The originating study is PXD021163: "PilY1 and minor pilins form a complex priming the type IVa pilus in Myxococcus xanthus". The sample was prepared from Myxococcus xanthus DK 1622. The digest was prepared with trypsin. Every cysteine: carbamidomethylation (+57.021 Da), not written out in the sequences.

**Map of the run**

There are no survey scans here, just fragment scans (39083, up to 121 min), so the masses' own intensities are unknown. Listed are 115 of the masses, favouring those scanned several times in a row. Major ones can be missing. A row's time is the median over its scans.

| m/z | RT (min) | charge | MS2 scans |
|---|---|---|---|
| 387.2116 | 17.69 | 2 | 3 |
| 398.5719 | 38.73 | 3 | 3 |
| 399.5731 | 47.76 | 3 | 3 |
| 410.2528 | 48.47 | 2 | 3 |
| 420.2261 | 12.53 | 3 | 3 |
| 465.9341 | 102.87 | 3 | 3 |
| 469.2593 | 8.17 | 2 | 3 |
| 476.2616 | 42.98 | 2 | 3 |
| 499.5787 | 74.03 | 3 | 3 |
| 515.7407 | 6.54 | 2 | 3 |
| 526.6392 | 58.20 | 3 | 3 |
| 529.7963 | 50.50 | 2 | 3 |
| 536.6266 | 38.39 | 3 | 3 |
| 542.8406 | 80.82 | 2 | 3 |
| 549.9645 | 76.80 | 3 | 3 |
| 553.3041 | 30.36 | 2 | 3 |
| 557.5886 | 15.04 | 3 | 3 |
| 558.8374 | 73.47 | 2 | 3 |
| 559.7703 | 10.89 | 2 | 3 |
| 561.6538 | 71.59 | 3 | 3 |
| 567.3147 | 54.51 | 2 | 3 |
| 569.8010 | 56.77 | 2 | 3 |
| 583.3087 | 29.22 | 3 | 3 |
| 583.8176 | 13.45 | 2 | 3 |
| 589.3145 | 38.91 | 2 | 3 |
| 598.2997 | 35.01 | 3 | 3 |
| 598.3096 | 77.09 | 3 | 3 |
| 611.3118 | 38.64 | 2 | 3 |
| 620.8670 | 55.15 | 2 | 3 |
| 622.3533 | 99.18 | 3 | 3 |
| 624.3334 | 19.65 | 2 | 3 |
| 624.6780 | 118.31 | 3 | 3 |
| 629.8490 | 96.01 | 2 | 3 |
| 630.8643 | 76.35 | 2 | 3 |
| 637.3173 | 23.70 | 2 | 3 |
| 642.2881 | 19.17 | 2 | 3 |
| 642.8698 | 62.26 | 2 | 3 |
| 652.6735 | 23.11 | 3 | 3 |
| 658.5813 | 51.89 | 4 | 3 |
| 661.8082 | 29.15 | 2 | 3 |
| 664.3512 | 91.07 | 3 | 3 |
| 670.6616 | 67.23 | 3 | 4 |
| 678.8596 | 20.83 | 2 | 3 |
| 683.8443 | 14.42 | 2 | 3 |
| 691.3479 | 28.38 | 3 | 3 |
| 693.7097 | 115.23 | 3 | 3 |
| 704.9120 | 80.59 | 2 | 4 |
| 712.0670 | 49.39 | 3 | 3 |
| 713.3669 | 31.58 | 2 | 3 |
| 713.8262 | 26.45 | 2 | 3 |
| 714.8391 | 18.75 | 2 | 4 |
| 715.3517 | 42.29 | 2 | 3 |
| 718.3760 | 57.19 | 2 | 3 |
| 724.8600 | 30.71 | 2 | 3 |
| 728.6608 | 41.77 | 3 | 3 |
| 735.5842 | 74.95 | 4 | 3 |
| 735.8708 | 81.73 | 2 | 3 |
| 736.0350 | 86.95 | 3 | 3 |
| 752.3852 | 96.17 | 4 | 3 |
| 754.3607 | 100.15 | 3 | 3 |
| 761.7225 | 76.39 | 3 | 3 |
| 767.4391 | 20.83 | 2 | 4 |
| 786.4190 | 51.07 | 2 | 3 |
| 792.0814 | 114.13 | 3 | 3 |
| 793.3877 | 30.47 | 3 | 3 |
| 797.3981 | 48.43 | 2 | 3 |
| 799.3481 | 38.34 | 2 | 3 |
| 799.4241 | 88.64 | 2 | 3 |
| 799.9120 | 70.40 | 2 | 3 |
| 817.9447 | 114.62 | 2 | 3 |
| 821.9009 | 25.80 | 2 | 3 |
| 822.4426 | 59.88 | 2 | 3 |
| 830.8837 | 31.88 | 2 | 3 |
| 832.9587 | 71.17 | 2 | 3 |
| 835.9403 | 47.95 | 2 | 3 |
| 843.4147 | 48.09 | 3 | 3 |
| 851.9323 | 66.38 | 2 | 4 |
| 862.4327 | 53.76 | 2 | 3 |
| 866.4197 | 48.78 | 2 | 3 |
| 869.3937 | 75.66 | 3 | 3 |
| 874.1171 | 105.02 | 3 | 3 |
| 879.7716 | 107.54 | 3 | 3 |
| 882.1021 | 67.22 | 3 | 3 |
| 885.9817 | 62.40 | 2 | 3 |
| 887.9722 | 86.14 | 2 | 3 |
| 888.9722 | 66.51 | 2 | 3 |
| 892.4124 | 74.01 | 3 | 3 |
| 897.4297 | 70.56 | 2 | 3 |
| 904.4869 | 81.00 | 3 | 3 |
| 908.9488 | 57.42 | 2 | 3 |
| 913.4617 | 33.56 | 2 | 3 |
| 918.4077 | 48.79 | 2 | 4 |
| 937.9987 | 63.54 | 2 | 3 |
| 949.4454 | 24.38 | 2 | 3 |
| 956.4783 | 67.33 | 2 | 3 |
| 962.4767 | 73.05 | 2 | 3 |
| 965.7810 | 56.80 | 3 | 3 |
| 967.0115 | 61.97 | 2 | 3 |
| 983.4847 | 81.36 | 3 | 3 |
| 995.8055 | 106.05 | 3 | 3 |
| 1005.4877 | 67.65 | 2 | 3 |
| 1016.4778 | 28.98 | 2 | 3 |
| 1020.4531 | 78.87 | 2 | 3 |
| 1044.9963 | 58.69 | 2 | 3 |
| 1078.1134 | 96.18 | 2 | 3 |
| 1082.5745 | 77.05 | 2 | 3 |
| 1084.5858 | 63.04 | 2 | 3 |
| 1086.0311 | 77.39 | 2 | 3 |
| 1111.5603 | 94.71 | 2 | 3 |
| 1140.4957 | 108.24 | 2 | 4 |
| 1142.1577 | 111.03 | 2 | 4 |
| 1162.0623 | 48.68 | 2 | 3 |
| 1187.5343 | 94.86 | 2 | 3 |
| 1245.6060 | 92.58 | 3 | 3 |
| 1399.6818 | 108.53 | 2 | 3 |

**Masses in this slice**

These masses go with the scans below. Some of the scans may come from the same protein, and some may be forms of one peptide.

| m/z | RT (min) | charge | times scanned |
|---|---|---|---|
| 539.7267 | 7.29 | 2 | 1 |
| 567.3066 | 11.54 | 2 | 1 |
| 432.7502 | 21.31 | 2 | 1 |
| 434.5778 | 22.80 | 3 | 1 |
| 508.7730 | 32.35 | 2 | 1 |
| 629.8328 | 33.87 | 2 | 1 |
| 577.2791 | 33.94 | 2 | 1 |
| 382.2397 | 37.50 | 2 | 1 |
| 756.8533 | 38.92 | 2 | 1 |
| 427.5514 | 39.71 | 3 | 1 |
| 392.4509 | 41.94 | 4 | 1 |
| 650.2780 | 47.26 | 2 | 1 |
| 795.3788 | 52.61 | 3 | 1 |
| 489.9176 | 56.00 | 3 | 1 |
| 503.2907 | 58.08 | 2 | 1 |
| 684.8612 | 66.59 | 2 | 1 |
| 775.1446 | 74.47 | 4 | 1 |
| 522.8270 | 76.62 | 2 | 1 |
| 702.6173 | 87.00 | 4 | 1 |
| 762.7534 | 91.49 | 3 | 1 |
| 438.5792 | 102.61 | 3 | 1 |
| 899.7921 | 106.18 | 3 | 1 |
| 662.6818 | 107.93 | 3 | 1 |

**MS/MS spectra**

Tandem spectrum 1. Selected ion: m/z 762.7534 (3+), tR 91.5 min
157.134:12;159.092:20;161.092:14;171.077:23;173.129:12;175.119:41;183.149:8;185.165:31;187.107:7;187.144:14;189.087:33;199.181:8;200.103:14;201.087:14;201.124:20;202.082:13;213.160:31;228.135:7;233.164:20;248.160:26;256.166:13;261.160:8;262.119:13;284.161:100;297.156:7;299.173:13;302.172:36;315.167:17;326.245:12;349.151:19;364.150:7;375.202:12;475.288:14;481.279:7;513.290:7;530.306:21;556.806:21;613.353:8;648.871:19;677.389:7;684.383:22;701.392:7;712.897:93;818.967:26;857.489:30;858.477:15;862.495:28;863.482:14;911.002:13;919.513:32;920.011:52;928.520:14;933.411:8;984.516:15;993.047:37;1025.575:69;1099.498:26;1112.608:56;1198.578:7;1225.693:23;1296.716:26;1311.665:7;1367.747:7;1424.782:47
Peak annotations: y2 +TK at 248.160; y5 +GGL at 475.288; y7 +PE at 701.392; y8 +R at 857.489; y9 +A at 928.520; y10 +P at 1025.575; y10++ at 513.290; y11 +S at 1112.608; y11++ at 556.806; y12 +L at 1225.693; y12++ at 613.353; y13 +A at 1296.716; y13++ at 648.871; y14 +A at 1367.747; y14++ at 684.383; y15 +G at 1424.782; y15++ at 712.897; y17++ +LV at 818.967; y18++ +S at 862.495; y19++ +N at 919.513; y20++ +F at 993.047; b2 +ST at 189.087; b3 +L at 302.172; y4-NH3++ at 201.124; y19-NH3++ at 911.002; y20-NH3++ at 984.516; b2-H2O at 171.077; b3-H2O at 284.161; a2 at 161.092; internal LV-CO at 185.165; internal GAA at 200.103; internal NS at 202.082; internal LV at 213.160; internal VGA at 228.135; internal LF-CO at 233.164; internal AAL at 256.166; internal LF at 261.160; internal FN at 262.119; internal NSL-H2O at 297.156; internal VGAA at 299.173; internal NSL at 315.167; internal FNS at 349.151; internal LFN at 375.202; y19++ M+1 at 920.011
Candidates: {"STLFNSLVGAALSPARPEGGLTK": "firm"}
Protein: G domain-containing protein (MXAN_6892, Q1CX66)

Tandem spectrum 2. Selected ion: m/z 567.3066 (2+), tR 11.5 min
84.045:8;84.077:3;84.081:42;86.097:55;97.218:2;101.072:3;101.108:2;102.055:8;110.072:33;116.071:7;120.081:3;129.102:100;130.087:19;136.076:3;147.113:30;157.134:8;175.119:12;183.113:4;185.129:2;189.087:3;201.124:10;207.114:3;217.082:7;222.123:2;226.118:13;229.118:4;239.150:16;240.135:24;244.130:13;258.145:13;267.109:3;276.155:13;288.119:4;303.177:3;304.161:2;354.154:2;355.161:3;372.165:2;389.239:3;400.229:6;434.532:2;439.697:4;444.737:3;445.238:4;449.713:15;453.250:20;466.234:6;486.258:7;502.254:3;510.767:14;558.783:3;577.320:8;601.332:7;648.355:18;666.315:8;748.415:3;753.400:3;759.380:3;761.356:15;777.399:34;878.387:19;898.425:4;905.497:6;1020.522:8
Peak annotations: y1 +K at 147.113; y2 +E at 276.155; y3 +L at 389.239; y5 +ST at 577.320; y6 +A at 648.355; y7 +E at 777.399; y8 +K at 905.497; y8++ at 453.250; y9 +D at 1020.522; y9++ at 510.767; b2 +LD at 229.118; b4 +KE at 486.258; y1-H2O at 129.102; y1-NH3 at 130.087; y2-H2O at 258.145; y7-H2O at 759.380; y8-NH3++ at 444.737; y9-NH3++ at 502.254; a2 at 201.124; internal EAS at 288.119; E-H2O immonium at 84.045; K-NH3 immonium at 84.081; L/I immonium at 86.097; K immonium at 101.108; E immonium at 102.055
Candidates: {"LDKEASTLEK": "firm"}
Protein: Restriction/modification enzyme (MXAN_1808, Q1DBB9)

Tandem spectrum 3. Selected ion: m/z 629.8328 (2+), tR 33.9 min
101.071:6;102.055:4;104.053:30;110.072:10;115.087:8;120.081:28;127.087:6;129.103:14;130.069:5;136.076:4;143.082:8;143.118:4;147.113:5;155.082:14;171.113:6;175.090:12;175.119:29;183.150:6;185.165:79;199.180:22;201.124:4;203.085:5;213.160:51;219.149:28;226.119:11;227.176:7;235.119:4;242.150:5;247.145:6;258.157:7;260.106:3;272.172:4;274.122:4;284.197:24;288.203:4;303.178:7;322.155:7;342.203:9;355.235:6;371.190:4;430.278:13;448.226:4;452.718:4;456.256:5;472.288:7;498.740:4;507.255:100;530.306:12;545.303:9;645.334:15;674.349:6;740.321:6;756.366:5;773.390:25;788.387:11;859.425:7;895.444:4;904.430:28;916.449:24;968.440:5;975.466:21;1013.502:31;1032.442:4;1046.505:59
Peak annotations: y1 +R at 175.119; y2 +Q at 303.178; y4 +NI at 530.306; y5 +D at 645.334; y6 +Q at 773.390; y7 +M at 904.430; y7++ at 452.718; y8 +A at 975.466; y9 +A at 1046.505; b2 +LV at 213.160; b3 +A at 284.197; b4 +A at 355.235; y6-NH3 at 756.366; a2 at 185.165; internal AA-CO at 115.087; internal AA at 143.082; internal VA-CO at 143.118; internal VA at 171.113; internal AM-CO at 175.090; internal AM at 203.085; internal IQ at 242.150; internal MQ at 260.106; internal AAM at 274.122; Q immonium at 101.071; M immonium at 104.053
Candidates: {"LVAAMQDNIQR": "firm"}
Protein: DUF3467 domain-containing protein (MXAN_6763, Q1CXJ2)

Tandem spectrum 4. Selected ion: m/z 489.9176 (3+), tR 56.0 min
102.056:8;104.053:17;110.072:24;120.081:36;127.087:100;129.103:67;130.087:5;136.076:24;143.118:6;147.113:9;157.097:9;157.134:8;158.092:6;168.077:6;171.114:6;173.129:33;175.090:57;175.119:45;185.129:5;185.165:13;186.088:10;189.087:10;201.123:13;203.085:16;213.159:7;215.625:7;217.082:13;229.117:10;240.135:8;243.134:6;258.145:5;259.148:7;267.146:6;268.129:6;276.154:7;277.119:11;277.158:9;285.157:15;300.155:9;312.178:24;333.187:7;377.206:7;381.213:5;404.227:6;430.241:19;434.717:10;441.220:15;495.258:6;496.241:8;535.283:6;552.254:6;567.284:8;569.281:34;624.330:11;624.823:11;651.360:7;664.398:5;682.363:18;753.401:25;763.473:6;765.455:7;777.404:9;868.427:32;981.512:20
Peak annotations: y1 +R at 175.119; y2 +H at 312.178; y3 +E at 441.220; y4 +Q at 569.281; y5 +L at 682.363; y6 +A at 753.401; y6++ at 377.206; y7 +D at 868.427; y7++ at 434.717; y8 +L at 981.512; b2 +AM at 203.085; y1-NH3 at 158.092; y4-NH3 at 552.254; y11-H2O++ at 624.330; y11-NH3++ at 624.823; a2 at 175.090; internal QGV at 285.157; internal LDA at 300.155; E immonium at 102.056; M immonium at 104.053; H immonium at 110.072
Candidates: {"AMQGVLDALQEHR": "firm"}
Protein: Restriction/modification enzyme (MXAN_1808, Q1DBB9)

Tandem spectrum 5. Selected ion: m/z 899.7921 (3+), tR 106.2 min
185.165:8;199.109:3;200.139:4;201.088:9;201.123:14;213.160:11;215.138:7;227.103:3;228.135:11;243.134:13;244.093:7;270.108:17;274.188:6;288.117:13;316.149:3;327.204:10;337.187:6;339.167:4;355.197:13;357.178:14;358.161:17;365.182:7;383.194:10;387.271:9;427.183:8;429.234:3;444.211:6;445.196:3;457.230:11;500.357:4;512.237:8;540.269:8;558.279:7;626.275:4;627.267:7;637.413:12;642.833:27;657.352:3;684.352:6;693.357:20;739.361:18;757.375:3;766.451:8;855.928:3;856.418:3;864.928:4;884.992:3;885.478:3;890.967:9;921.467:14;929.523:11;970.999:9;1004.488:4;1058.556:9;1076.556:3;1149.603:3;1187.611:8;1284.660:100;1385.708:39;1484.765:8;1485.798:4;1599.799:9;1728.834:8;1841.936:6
Peak annotations: y2 +VR at 274.188; y3 +L at 387.271; y4 +L at 500.357; y5 +H at 637.413; y6 +E at 766.451; y7 +Y at 929.523; y8 +E at 1058.556; y9 +E at 1187.611; y10 +P at 1284.660; y10++ at 642.833; y11 +T at 1385.708; y11++ at 693.357; y12 +V at 1484.765; y13 +D at 1599.799; y14 +E at 1728.834; y14++ at 864.928; y15 +L at 1841.936; y15++ at 921.467; y16++ +V at 970.999; b2 +EA at 201.088; b3 +S at 288.117; b7 at 757.375; y11-H2O++ at 684.352; y14-H2O++ at 855.928; y14-NH3++ at 856.418; b3-H2O at 270.108; b4-H2O at 383.194; b5-H2O at 512.237; b6-H2O at 626.275; b6-NH3 at 627.267; b7-H2O at 739.361; internal LV-CO at 185.165; internal TP at 199.109; internal NL-CO at 200.139; internal SL at 201.123; internal LV at 213.160; internal LE-CO at 215.138; internal PE at 227.103; internal NL at 228.135; internal LE at 243.134; internal EN at 244.093; internal DVT at 316.149; internal NLV at 327.204; internal LEN-H2O at 339.167; internal LEN at 357.178; internal LED at 358.161; internal SLEN at 444.211; internal EDVT at 445.196; internal VLED at 457.230
Candidates: {"EASLENLVLEDVTPEEYEHLLVR": "firm"}
Protein: Aspartate/glutamate leucyltransferase (bpt, Q1D9U3)

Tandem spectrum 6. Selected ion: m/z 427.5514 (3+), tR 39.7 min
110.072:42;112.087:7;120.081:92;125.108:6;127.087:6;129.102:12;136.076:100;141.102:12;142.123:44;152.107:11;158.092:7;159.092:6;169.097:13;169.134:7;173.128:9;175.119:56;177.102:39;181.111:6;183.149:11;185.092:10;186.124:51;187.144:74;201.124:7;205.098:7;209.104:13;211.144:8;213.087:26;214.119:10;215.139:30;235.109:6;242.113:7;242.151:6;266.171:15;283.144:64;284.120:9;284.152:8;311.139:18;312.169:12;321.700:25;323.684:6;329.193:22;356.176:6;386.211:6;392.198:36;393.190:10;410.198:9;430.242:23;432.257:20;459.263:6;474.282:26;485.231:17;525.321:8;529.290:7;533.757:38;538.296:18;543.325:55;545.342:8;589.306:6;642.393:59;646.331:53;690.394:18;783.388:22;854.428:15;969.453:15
Peak annotations: y1 +R at 175.119; y3 +WL at 474.282; y4 +D at 589.306; y5 +G at 646.331; y6 +H at 783.388; y6++ at 392.198; y7 +A at 854.428; y8 +D at 969.453; y8++ at 485.231; y9++ +P at 533.757; y9+++ at 356.176; b2 +IT at 215.139; y1-NH3 at 158.092; a2 at 187.144; H immonium at 110.072; R-NH3 immonium at 112.087; W immonium at 159.092
Candidates: {"ITPDAHGDWLR": "firm"}
Protein: Restriction/modification enzyme (MXAN_1808, Q1DBB9)

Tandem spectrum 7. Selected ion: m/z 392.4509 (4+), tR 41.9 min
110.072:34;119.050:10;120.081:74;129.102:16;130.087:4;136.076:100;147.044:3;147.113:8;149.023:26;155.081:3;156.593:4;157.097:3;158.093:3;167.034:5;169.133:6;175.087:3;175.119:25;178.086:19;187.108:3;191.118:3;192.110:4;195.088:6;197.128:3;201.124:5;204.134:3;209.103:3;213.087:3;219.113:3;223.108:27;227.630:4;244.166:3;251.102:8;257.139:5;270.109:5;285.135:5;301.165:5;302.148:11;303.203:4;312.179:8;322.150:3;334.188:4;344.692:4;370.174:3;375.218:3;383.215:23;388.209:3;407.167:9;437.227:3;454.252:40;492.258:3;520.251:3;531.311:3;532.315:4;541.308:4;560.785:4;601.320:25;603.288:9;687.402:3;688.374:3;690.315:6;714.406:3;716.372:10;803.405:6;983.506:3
Peak annotations: y1 +R at 175.119; y2 +H at 312.179; y2++ at 156.593; y3 +A at 383.215; y3++ at 192.110; y4 +A at 454.252; y4++ at 227.630; y5 +F at 601.320; y5++ at 301.165; y6 +I at 714.406; y9 +GPD at 983.506; y9++ at 492.258; y10++ +H at 560.785; b2 +YS at 251.102; y1-NH3 at 158.093; y4-NH3 at 437.227; a2 at 223.108; internal GP at 155.081; internal PV-CO at 169.133; internal FA-CO at 191.118; internal HG at 195.088; internal PV at 197.128; internal AH at 209.103; internal PD at 213.087; internal FA at 219.113; internal GPD at 270.109; internal PVH at 334.188; internal HGPD at 407.167; internal PVHGPD at 603.288; H immonium at 110.072; F immonium at 120.081; Y immonium at 136.076
Candidates: {"YSPVHGPDIFAAHR": "firm"}
Protein: LD-carboxypeptidase family protein (MXAN_1910, Q1DB19)

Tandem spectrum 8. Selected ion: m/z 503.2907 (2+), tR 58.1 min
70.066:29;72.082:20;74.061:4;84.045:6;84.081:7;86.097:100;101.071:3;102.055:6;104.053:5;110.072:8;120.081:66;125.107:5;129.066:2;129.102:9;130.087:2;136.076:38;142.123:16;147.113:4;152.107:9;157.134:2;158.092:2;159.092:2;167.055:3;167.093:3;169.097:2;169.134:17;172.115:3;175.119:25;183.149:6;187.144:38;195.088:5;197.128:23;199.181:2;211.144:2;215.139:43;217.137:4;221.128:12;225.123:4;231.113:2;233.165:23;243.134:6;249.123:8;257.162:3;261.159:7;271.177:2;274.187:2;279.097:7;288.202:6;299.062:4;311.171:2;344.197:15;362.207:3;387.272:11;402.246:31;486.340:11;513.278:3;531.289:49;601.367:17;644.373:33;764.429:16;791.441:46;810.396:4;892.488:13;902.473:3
Peak annotations: y1 +R at 175.119; y2 +V at 274.187; y4 +GA at 402.246; y5 +E at 531.289; y6 +L at 644.373; y7 +F at 791.441; y8 +T at 892.488; b2 +LT at 215.139; b3 +F at 362.207; y1-NH3 at 158.092; y2-NH3 at 257.162; y5-H2O at 513.278; b2-H2O at 197.128; b3-H2O at 344.197; a2 at 187.144; internal GA-CO at 101.071; internal GA at 129.066; internal TF-CO at 221.128; internal TF-H2O at 231.113; internal FL-CO at 233.165; internal TF at 249.123; internal FL at 261.159; V immonium at 72.082; T immonium at 74.061; E-H2O immonium at 84.045; L/I immonium at 86.097; E immonium at 102.055; F immonium at 120.081
Candidates: {"LTFLEGAVR": "firm"}
Protein: LD-carboxypeptidase family protein (MXAN_1910, Q1DB19)
Looks chimeric with: ELYDVVLR (2+, m/z 503.78): b2 at 243.134; y2 at 288.202; y3 at 387.272; y4 at 486.340; y5 at 601.367; y6 at 764.429

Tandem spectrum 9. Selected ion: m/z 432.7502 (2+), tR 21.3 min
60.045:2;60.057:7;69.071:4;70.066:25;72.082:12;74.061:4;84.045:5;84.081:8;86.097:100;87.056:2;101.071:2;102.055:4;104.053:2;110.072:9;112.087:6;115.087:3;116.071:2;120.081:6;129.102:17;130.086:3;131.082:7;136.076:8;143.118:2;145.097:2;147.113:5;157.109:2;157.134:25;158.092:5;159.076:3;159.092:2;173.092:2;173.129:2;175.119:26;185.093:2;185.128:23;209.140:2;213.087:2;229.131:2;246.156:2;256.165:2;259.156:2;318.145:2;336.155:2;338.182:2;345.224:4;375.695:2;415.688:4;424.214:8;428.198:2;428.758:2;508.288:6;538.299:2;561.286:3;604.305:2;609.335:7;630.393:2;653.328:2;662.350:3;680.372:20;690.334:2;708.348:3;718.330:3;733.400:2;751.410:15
Peak annotations: y1 +R at 175.119; y2 +A at 246.156; y3 +V at 345.224; y4 +Y at 508.288; y5 +T at 609.335; y6 +A at 680.372; y7 +A at 751.410; b2 +IA at 185.128; b3 +A at 256.165; y1-H2O at 157.109; y1-NH3 at 158.092; y2-NH3 at 229.131; y7-H2O at 733.400; a2 at 157.134; internal AT-CO at 145.097; internal AT at 173.092; internal ATY-H2O at 318.145; internal ATY at 336.155; V immonium at 72.082; T immonium at 74.061; L/I immonium at 86.097; R-NH3 immonium at 112.087; Y immonium at 136.076
Candidates: {"IAATYVAR": "firm"}
Protein: Restriction/modification enzyme (MXAN_1808, Q1DBB9)

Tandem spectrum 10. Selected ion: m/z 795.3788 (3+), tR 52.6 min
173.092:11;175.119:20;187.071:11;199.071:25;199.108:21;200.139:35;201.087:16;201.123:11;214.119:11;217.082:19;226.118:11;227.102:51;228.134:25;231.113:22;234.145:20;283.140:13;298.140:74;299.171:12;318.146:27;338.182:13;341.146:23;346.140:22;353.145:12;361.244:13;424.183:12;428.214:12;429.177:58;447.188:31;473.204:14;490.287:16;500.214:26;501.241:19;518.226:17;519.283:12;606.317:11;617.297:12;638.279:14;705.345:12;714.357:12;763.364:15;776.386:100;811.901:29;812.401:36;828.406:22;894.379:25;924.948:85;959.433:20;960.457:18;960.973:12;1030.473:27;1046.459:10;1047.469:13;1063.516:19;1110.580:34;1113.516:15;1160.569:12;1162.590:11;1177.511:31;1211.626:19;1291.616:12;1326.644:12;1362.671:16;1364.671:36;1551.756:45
Peak annotations: y3 +TLK at 361.244; y4 +E at 490.287; y10 at 1110.580; y11 +T at 1211.626; y11++ at 606.317; y12 +D at 1326.644; y15 +PGA at 1551.756; y15++ at 776.386; y16++ +A at 811.901; y18++ +PE at 924.948; y19++ +A at 960.457; b2 +ES at 217.082; b2-H2O at 199.071; b3-H2O at 346.140; b4-H2O at 447.188; b5-H2O at 518.226; internal APG at 226.118; internal APE at 298.140; internal PGAD at 341.146; y16++ M+1 at 812.401
Candidates: {"ESFTAPEAPGADTPTHAVDETLK": "good"}
Protein: G domain-containing protein (MXAN_6892, Q1CX66)

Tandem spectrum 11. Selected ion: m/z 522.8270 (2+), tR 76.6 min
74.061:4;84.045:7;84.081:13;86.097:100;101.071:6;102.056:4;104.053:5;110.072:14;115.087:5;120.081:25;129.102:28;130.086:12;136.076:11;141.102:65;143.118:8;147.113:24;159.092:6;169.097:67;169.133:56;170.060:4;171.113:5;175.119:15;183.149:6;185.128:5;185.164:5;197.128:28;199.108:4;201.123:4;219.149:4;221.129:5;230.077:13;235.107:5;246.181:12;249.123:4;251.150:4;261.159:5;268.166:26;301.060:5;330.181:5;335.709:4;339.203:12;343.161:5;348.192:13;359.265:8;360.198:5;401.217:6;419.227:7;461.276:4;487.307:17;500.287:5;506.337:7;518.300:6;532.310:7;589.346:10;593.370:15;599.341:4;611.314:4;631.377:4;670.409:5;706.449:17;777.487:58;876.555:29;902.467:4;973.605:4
Peak annotations: y1 +K at 147.113; y2 +V at 246.181; y3 +L at 359.265; y4 +F at 506.337; y5 +S at 593.370; y6 +I at 706.449; y7 +A at 777.487; y8 +V at 876.555; y9 +P at 973.605; y9++ at 487.307; b2 +AP at 169.097; b3 +V at 268.166; b4 +A at 339.203; y1-H2O at 129.102; y1-NH3 at 130.086; a2 at 141.102; internal VA-CO at 143.118; internal PV-CO at 169.133; internal VA at 171.113; internal AI at 185.128; internal PV at 197.128; internal IS at 201.123; internal SF at 235.107; internal FL at 261.159; internal ISF-H2O at 330.181; internal ISF at 348.192; internal AISF at 419.227; internal ISFL at 461.276; K-NH3 immonium at 84.081; L/I immonium at 86.097; F immonium at 120.081
Candidates: {"APVAISFLVK": "firm"}
Protein: Restriction/modification enzyme (MXAN_1808, Q1DBB9)

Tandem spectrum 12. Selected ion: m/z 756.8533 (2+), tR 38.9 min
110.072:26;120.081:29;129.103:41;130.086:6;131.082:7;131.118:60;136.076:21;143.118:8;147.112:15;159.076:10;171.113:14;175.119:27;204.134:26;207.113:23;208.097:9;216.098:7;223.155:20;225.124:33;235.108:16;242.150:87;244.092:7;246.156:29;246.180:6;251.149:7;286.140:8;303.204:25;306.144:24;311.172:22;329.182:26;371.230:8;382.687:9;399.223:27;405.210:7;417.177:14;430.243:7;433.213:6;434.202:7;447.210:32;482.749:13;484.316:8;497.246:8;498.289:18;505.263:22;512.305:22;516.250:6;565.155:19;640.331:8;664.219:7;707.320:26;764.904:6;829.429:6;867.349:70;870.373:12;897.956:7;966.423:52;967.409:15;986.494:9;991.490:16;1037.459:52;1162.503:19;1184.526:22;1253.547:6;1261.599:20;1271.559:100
Peak annotations: y1 +K at 147.112; y2 +G at 204.134; y3 +V at 303.204; y5 +SD at 505.263; y7 +SD at 707.320; y8 +C at 867.349; y9 +V at 966.423; y10 +A at 1037.459; y11 +F at 1184.526; y12 +S at 1271.559; b2 +IQ at 242.150; b3 +S at 329.182; y1-H2O at 129.103; y1-NH3 at 130.086; y12-H2O at 1253.547; b2-NH3 at 225.124; b3-H2O at 311.172; internal AV-CO at 143.118; internal AV at 171.113; internal SF-CO at 207.113; internal QS at 216.098; internal SF at 235.108; internal SFA at 306.144; internal SFAV at 405.210; internal QSFA at 434.202; F immonium at 120.081
Candidates: {"IQSFAVCSDSDVGK": "firm"}
Protein: Restriction/modification enzyme (MXAN_1808, Q1DBB9)

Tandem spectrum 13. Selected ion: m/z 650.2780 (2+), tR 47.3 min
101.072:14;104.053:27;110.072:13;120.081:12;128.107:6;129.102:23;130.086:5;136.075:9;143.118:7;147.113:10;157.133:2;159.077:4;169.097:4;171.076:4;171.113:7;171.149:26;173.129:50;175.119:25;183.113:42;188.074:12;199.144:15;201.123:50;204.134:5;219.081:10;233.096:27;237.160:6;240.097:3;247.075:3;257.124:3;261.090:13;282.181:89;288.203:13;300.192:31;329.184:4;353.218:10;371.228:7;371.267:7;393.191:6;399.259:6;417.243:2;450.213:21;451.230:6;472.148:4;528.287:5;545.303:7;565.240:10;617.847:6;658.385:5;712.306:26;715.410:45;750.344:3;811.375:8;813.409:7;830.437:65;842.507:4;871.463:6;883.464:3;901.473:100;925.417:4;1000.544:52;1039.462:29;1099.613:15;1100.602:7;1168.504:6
Peak annotations: y1 +R at 175.119; y4 +MGS at 450.213; y5 +D at 565.240; y6 +F at 712.306; y7 +V at 811.375; y8 +N at 925.417; y10 +GG at 1039.462; y11 +E at 1168.504; b2 +ME at 261.090; b5-NH3 at 472.148; a2 at 233.096; M immonium at 104.053; F immonium at 120.081
Candidates: {"MEGGNVFDMGSR": "firm"}
Protein: Restriction/modification enzyme (MXAN_1808, Q1DBB9)

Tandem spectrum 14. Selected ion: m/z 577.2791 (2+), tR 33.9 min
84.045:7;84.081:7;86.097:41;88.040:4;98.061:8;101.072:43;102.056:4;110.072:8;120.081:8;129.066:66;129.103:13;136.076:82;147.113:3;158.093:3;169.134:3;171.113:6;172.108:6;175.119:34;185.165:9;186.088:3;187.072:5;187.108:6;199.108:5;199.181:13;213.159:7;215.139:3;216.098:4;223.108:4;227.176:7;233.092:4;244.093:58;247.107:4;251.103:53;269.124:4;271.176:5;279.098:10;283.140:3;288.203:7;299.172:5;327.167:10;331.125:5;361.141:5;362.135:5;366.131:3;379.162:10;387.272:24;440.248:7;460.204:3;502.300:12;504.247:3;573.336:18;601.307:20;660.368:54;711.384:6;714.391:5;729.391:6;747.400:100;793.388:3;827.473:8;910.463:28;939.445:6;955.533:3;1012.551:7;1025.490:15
Peak annotations: y1 +R at 175.119; y2 +L at 288.203; y3 +V at 387.272; y4 +D at 502.300; y5 +A at 573.336; y6 +S at 660.368; y7 +S at 747.400; y8 +Y at 910.463; y9 +D at 1025.490; b2 +GA at 129.066; b3 +D at 244.093; y1-NH3 at 158.093; y2-NH3 at 271.176; y7-H2O at 729.391; y9-H2O++ at 504.247; a2 at 101.072; a3 at 216.098; internal VL-CO at 185.165; internal AD at 187.072; internal VL at 213.159; internal YS-CO at 223.108; internal YS-H2O at 233.092; internal YS at 251.103; internal DY at 279.098; internal DYS at 366.131; L/I immonium at 86.097; D immonium at 88.040; Y immonium at 136.076
Candidates: {"GADYSSADVLR": "firm"}
Protein: LD-carboxypeptidase family protein (MXAN_1910, Q1DB19)

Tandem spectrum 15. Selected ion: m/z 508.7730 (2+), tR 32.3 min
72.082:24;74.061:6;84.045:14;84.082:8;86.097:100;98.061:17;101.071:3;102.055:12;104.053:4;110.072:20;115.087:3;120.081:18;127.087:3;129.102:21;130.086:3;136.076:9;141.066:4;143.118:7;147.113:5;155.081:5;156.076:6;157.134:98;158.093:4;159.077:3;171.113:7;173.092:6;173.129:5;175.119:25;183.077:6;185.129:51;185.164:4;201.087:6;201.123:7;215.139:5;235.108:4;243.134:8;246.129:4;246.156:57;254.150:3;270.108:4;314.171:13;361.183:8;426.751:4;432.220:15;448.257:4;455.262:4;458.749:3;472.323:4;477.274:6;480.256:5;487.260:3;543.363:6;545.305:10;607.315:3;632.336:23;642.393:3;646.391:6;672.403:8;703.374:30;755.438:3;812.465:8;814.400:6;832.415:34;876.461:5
Peak annotations: y1 +R at 175.119; y2 +A at 246.156; y3 +D at 361.183; y4 +A at 432.220; y5 +L at 545.305; y6 +S at 632.336; y7 +A at 703.374; y8 +E at 832.415; b2 +AL at 185.129; b3 +E at 314.171; y1-NH3 at 158.093; y8-H2O at 814.400; a2 at 157.134; internal AS-H2O at 141.066; internal AS at 159.077; internal EA-CO at 173.092; internal SL-CO at 173.129; internal EA-H2O at 183.077; internal EA at 201.087; internal SL at 201.123; internal LE-CO at 215.139; internal LE at 243.134; E-H2O immonium at 84.045; L/I immonium at 86.097; E immonium at 102.055
Candidates: {"ALEASLADAR": "firm"}
Protein: G domain-containing protein (MXAN_6892, Q1CX66)

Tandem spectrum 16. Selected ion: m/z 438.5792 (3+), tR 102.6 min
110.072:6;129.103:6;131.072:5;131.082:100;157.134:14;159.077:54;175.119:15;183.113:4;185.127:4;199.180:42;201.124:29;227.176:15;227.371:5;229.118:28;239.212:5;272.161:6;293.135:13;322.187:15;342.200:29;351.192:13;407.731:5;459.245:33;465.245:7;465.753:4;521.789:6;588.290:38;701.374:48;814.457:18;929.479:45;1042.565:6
Peak annotations: y1 +R at 175.119; y2 +F at 322.187; y3 +H at 459.245; y4 +E at 588.290; y5 +L at 701.374; y5++ at 351.192; y6 +L at 814.457; y6++ at 407.731; y7 +D at 929.479; y7++ at 465.245; y8 +L at 1042.565; y8++ at 521.789; b2 +SA at 159.077; b3 +L at 272.161; a2 at 131.082; internal AL-CO at 157.134; internal AL at 185.127; internal LL-CO at 199.180; internal LD-CO at 201.124; internal LL at 227.176; internal LD at 229.118; internal LLD at 342.200; H immonium at 110.072
Candidates: {"SALLDLLEHFR": "firm"}
Protein: Restriction/modification enzyme (MXAN_1808, Q1DBB9)

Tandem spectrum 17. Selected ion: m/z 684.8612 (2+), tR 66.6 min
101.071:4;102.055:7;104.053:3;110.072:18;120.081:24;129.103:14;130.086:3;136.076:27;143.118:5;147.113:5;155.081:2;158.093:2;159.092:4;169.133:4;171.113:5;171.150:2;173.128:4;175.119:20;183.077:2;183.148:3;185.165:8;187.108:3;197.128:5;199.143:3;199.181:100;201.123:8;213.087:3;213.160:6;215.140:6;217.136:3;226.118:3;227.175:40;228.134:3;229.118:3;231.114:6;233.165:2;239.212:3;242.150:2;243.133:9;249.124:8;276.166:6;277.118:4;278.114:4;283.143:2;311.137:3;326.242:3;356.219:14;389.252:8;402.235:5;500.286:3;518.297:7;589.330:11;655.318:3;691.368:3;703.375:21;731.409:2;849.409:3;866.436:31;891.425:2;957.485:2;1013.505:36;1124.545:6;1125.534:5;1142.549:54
Peak annotations: y1 +R at 175.119; y2 +T at 276.166; y3 +L at 389.252; y4 +E at 518.297; y5 +A at 589.330; y6 +N at 703.375; y7 +Y at 866.436; y8 +F at 1013.505; y9 +E at 1142.549; b2 +LI at 227.175; b3 +E at 356.219; y1-NH3 at 158.093; y4-H2O at 500.286; y7-NH3 at 849.409; y9-H2O at 1124.545; y9-NH3 at 1125.534; a2 at 199.181; internal LT-H2O at 197.128; internal LT at 215.140; internal IE at 243.133; internal EF-CO at 249.124; internal EF at 277.118; internal YN at 278.114; internal FY-CO at 283.143; internal FY at 311.137; E immonium at 102.055; F immonium at 120.081; Y immonium at 136.076
Candidates: {"LIEFYNAELTR": "firm"}
Protein: Restriction/modification enzyme (MXAN_1808, Q1DBB9)

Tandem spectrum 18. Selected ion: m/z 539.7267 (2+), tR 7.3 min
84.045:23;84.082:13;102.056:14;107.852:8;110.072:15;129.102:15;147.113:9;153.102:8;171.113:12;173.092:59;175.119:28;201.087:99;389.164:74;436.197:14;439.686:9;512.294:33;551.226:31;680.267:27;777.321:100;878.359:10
Peak annotations: y1 +R at 175.119; y3 +TC at 436.197; y4 +D at 551.226; y5 +E at 680.267; y6 +P at 777.321; y6++ at 389.164; y7 +T at 878.359; y7++ at 439.686; b2 +AE at 201.087; a2 at 173.092; E-H2O immonium at 84.045; E immonium at 102.056
Candidates: {"AETPEDTCR": "firm"}
Protein: Restriction/modification enzyme (MXAN_1808, Q1DBB9)

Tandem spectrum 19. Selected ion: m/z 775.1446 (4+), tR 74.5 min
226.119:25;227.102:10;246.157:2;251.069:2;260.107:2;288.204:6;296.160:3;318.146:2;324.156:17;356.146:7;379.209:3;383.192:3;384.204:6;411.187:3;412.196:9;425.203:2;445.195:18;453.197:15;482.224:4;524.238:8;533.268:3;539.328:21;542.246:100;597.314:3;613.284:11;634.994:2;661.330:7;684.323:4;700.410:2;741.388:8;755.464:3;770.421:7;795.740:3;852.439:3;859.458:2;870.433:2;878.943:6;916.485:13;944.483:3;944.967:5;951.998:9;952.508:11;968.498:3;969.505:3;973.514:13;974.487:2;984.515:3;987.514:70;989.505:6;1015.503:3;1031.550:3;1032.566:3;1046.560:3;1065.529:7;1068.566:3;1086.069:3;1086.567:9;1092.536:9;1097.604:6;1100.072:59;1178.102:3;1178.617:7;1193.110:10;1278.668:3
Peak annotations: y4 at 445.195; y5 +P at 542.246; y6 +A at 613.284; b10+++ at 384.204; b16++ at 916.485; b17++ +A at 951.998; b17+++ at 634.994; b18++ +A at 987.514; b20++ +PQ at 1100.072; b21++ +W at 1193.110; b21+++ at 795.740; b23+++ +VA at 852.439; y5-H2O at 524.238; internal PQ at 226.119; internal PE at 227.102; internal PPE at 324.156; internal PEE at 356.146; internal PQW at 412.196; internal PPEE at 453.197
Candidates: {"GAFRPHELLEERPALDAAPQWVAPPEEA selected as M+1": "good"}
Protein: Aspartate/glutamate leucyltransferase (bpt, Q1D9U3)

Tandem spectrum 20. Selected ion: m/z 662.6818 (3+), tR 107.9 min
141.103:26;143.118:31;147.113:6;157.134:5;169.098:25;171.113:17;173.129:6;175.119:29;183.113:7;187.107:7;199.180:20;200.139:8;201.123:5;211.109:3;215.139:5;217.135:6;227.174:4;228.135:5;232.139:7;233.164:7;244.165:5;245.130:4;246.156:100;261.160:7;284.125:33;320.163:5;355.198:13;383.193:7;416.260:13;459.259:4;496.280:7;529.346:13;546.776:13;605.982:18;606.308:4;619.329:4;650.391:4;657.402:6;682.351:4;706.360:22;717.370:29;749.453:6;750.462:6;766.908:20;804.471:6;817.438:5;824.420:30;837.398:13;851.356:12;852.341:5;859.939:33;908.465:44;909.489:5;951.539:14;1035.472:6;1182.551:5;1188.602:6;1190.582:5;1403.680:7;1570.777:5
Peak annotations: y1 +R at 175.119; y2 +A at 246.156; y9++ at 546.776; y12++ +LID at 717.370; y13++ +V at 766.908; y14++ +D at 824.420; y15++ +A at 859.939; y16++ +P at 908.465; y16+++ at 605.982; b2 +AV at 171.113; a2 at 143.118; internal PA-CO at 141.103; internal PA at 169.098; internal LI-CO at 199.180; internal LI at 227.174; internal PAD at 284.125; internal VPAD at 383.193; internal PADVL at 496.280
Candidates: {"AVPADVLIDAFRDELDAR": "good"}
Protein: G domain-containing protein (MXAN_6892, Q1CX66)

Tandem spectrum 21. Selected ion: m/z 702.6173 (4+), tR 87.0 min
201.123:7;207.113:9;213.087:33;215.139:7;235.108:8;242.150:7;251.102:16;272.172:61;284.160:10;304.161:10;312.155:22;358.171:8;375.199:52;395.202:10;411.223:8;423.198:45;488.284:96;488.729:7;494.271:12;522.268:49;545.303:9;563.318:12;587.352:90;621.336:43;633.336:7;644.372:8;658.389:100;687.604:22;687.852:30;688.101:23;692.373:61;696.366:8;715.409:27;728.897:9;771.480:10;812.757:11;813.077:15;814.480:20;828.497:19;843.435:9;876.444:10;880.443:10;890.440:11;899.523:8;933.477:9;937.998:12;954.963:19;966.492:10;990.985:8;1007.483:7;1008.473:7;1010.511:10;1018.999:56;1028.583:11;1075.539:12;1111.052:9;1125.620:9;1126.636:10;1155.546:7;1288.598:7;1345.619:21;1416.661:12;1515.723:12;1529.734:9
Peak annotations: y2 +ER at 304.161; y3 +A at 375.199; y4 +I at 488.284; y5 +V at 587.352; y6 +A at 658.389; y7 +L at 771.480; y8 +G at 828.497; y9 +A at 899.523; y10 +E at 1028.583; y17++ at 937.998; y18++ +G at 966.492; b4 at 423.198; b5 +V at 522.268; b6 +V at 621.336; b7 +A at 692.373; b9 +PS at 876.444; b10 +G at 933.477; b17++ at 890.440; b18++ +E at 954.963; b20++ +AG at 1018.999; b21++ +L at 1075.539; b22++ +A at 1111.052; y3-NH3 at 358.171; a4 at 395.202; a5 at 494.271; internal SF-CO at 207.113; internal SF at 235.108; internal AGL at 242.150
Candidates: {"DAVHVVAPSGPFDRPSFEAGLAVIAER": "firm"}
Protein: LD-carboxypeptidase family protein (MXAN_1910, Q1DB19)

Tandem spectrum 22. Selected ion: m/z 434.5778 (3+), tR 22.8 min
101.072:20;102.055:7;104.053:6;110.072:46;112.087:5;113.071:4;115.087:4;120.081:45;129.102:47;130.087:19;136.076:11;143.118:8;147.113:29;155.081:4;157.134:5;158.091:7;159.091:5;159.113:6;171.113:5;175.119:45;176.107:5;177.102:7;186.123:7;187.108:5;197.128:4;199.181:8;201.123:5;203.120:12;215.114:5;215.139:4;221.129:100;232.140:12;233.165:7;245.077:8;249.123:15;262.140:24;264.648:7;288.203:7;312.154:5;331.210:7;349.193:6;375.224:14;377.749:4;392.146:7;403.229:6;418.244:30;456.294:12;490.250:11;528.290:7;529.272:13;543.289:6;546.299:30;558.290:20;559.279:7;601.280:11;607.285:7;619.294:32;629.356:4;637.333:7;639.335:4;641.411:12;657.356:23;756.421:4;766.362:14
Peak annotations: y1 +R at 175.119; y2 +G at 232.140; y3 +V at 331.210; y4 +S at 418.244; y5 +Q at 546.299; b5 at 558.290; b6 +V at 657.356; b7 +V at 756.421; y1-NH3 at 158.091; y2-NH3 at 215.114; y5-H2O at 528.290; y5-NH3 at 529.272; y5-H2O++ at 264.648; Q immonium at 101.072; R-NH3 immonium at 112.087
Candidates: {"KSQVDVVQSVGR": "firm"}
Protein: Restriction/modification enzyme (MXAN_1808, Q1DBB9)
Looks chimeric with: TFEDIDK (2+, m/z 434.21): y1 at 147.113; b2 at 249.123; y2 at 262.140; y3 at 375.224; y4 at 490.250; y5 at 619.294; y6 at 766.362

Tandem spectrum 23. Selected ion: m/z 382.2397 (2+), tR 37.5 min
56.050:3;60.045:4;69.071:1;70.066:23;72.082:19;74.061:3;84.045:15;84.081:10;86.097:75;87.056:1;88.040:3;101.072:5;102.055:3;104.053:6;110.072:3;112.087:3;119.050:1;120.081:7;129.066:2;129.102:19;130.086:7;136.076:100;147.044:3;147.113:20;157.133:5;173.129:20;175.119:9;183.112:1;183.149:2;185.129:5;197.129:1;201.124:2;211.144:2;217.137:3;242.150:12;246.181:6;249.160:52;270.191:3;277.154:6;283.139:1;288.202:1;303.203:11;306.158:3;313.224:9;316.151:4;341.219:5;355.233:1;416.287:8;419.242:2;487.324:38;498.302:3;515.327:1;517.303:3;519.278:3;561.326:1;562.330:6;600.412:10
Peak annotations: y1 +K at 147.113; y2 +V at 246.181; y3 +G at 303.203; y4 +L at 416.287; y5 +A at 487.324; y6 +I at 600.412; b2 +YI at 277.154; y1-H2O at 129.102; y1-NH3 at 130.086; a2 at 249.160; internal IA-CO at 157.133; internal IA at 185.129; internal ALG at 242.150; internal ALGV at 341.219; internal IALG at 355.233; V immonium at 72.082; K-NH3 immonium at 84.081; L/I immonium at 86.097; Y immonium at 136.076
Candidates: {"YIALGVK": "firm"}
Protein: Restriction/modification enzyme (MXAN_1808, Q1DBB9)

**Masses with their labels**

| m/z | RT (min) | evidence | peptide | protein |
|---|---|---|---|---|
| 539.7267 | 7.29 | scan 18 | AETPEDTCR | Restriction/modification enzyme (Q1DBB9) |
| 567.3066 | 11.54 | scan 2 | LDKEASTLEK | Restriction/modification enzyme (Q1DBB9) |
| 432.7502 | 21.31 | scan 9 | IAATYVAR | Restriction/modification enzyme (Q1DBB9) |
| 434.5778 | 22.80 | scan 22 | KSQVDVVQSVGR | Restriction/modification enzyme (Q1DBB9) |
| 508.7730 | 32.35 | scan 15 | ALEASLADAR | G domain-containing protein (Q1CX66) |
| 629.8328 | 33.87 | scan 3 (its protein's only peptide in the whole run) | LVAAMQDNIQR | DUF3467 domain-containing protein (Q1CXJ2) (rests on one peptide) |
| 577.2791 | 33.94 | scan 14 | GADYSSADVLR | LD-carboxypeptidase family protein (Q1DB19) |
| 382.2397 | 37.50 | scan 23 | YIALGVK | Restriction/modification enzyme (Q1DBB9) |
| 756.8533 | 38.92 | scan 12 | IQSFAVCSDSDVGK | Restriction/modification enzyme (Q1DBB9) |
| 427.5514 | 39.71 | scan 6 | ITPDAHGDWLR | Restriction/modification enzyme (Q1DBB9) |
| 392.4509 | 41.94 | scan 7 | YSPVHGPDIFAAHR | LD-carboxypeptidase family protein (Q1DB19) |
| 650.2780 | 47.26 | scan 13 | MEGGNVFDMGSR | Restriction/modification enzyme (Q1DBB9) |
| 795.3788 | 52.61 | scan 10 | ESFTAPEAPGADTPTHAVDETLK | G domain-containing protein (Q1CX66) |
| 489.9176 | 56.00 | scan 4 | AMQGVLDALQEHR | Restriction/modification enzyme (Q1DBB9) |
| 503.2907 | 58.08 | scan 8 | LTFLEGAVR | LD-carboxypeptidase family protein (Q1DB19) |
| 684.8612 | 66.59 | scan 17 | LIEFYNAELTR | Restriction/modification enzyme (Q1DBB9) |
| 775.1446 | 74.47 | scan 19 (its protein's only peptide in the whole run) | GAFRPHELLEERPALDAAPQWVAPPEEA selected as M+1 | bpt (rests on one peptide) |
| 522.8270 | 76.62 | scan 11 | APVAISFLVK | Restriction/modification enzyme (Q1DBB9) |
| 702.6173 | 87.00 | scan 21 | DAVHVVAPSGPFDRPSFEAGLAVIAER | LD-carboxypeptidase family protein (Q1DB19) |
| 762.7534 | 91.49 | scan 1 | STLFNSLVGAALSPARPEGGLTK | G domain-containing protein (Q1CX66) |
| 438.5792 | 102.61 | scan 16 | SALLDLLEHFR | Restriction/modification enzyme (Q1DBB9) |
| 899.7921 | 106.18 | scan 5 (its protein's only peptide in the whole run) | EASLENLVLEDVTPEEYEHLLVR | bpt (rests on one peptide) |
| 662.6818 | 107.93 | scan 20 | AVPADVLIDAFRDELDAR | G domain-containing protein (Q1CX66) |

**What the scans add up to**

- Scans 1, 10, 15 and 20: 4 peptides of G domain-containing protein (MXAN_6892, Q1CX66). These scans cover residues 76-98, 287-296, 335-352 and 379-401 of its 587 residues.
- Scans 2, 4, 6, 9, 11, 12, 13, 16, 17, 18, 22 and 23: 12 peptides of Restriction/modification enzyme (MXAN_1808, Q1DBB9). These scans cover residues 2-12, 240-253, 547-555, 582-593, 823-845, 1056-1063, 1139-1160, 1206-1216, 1225-1231 and 1271-1281 of its 1656 residues.
- Scans 5 and 19: 2 peptides of Aspartate/glutamate leucyltransferase (bpt, Q1D9U3). These scans cover residues 22-44 and 222-249 of its 249 residues.
- Scans 7, 8, 14 and 21: 4 peptides of LD-carboxypeptidase family protein (MXAN_1910, Q1DB19). These scans cover residues 17-57, 244-254 and 294-302 of its 303 residues.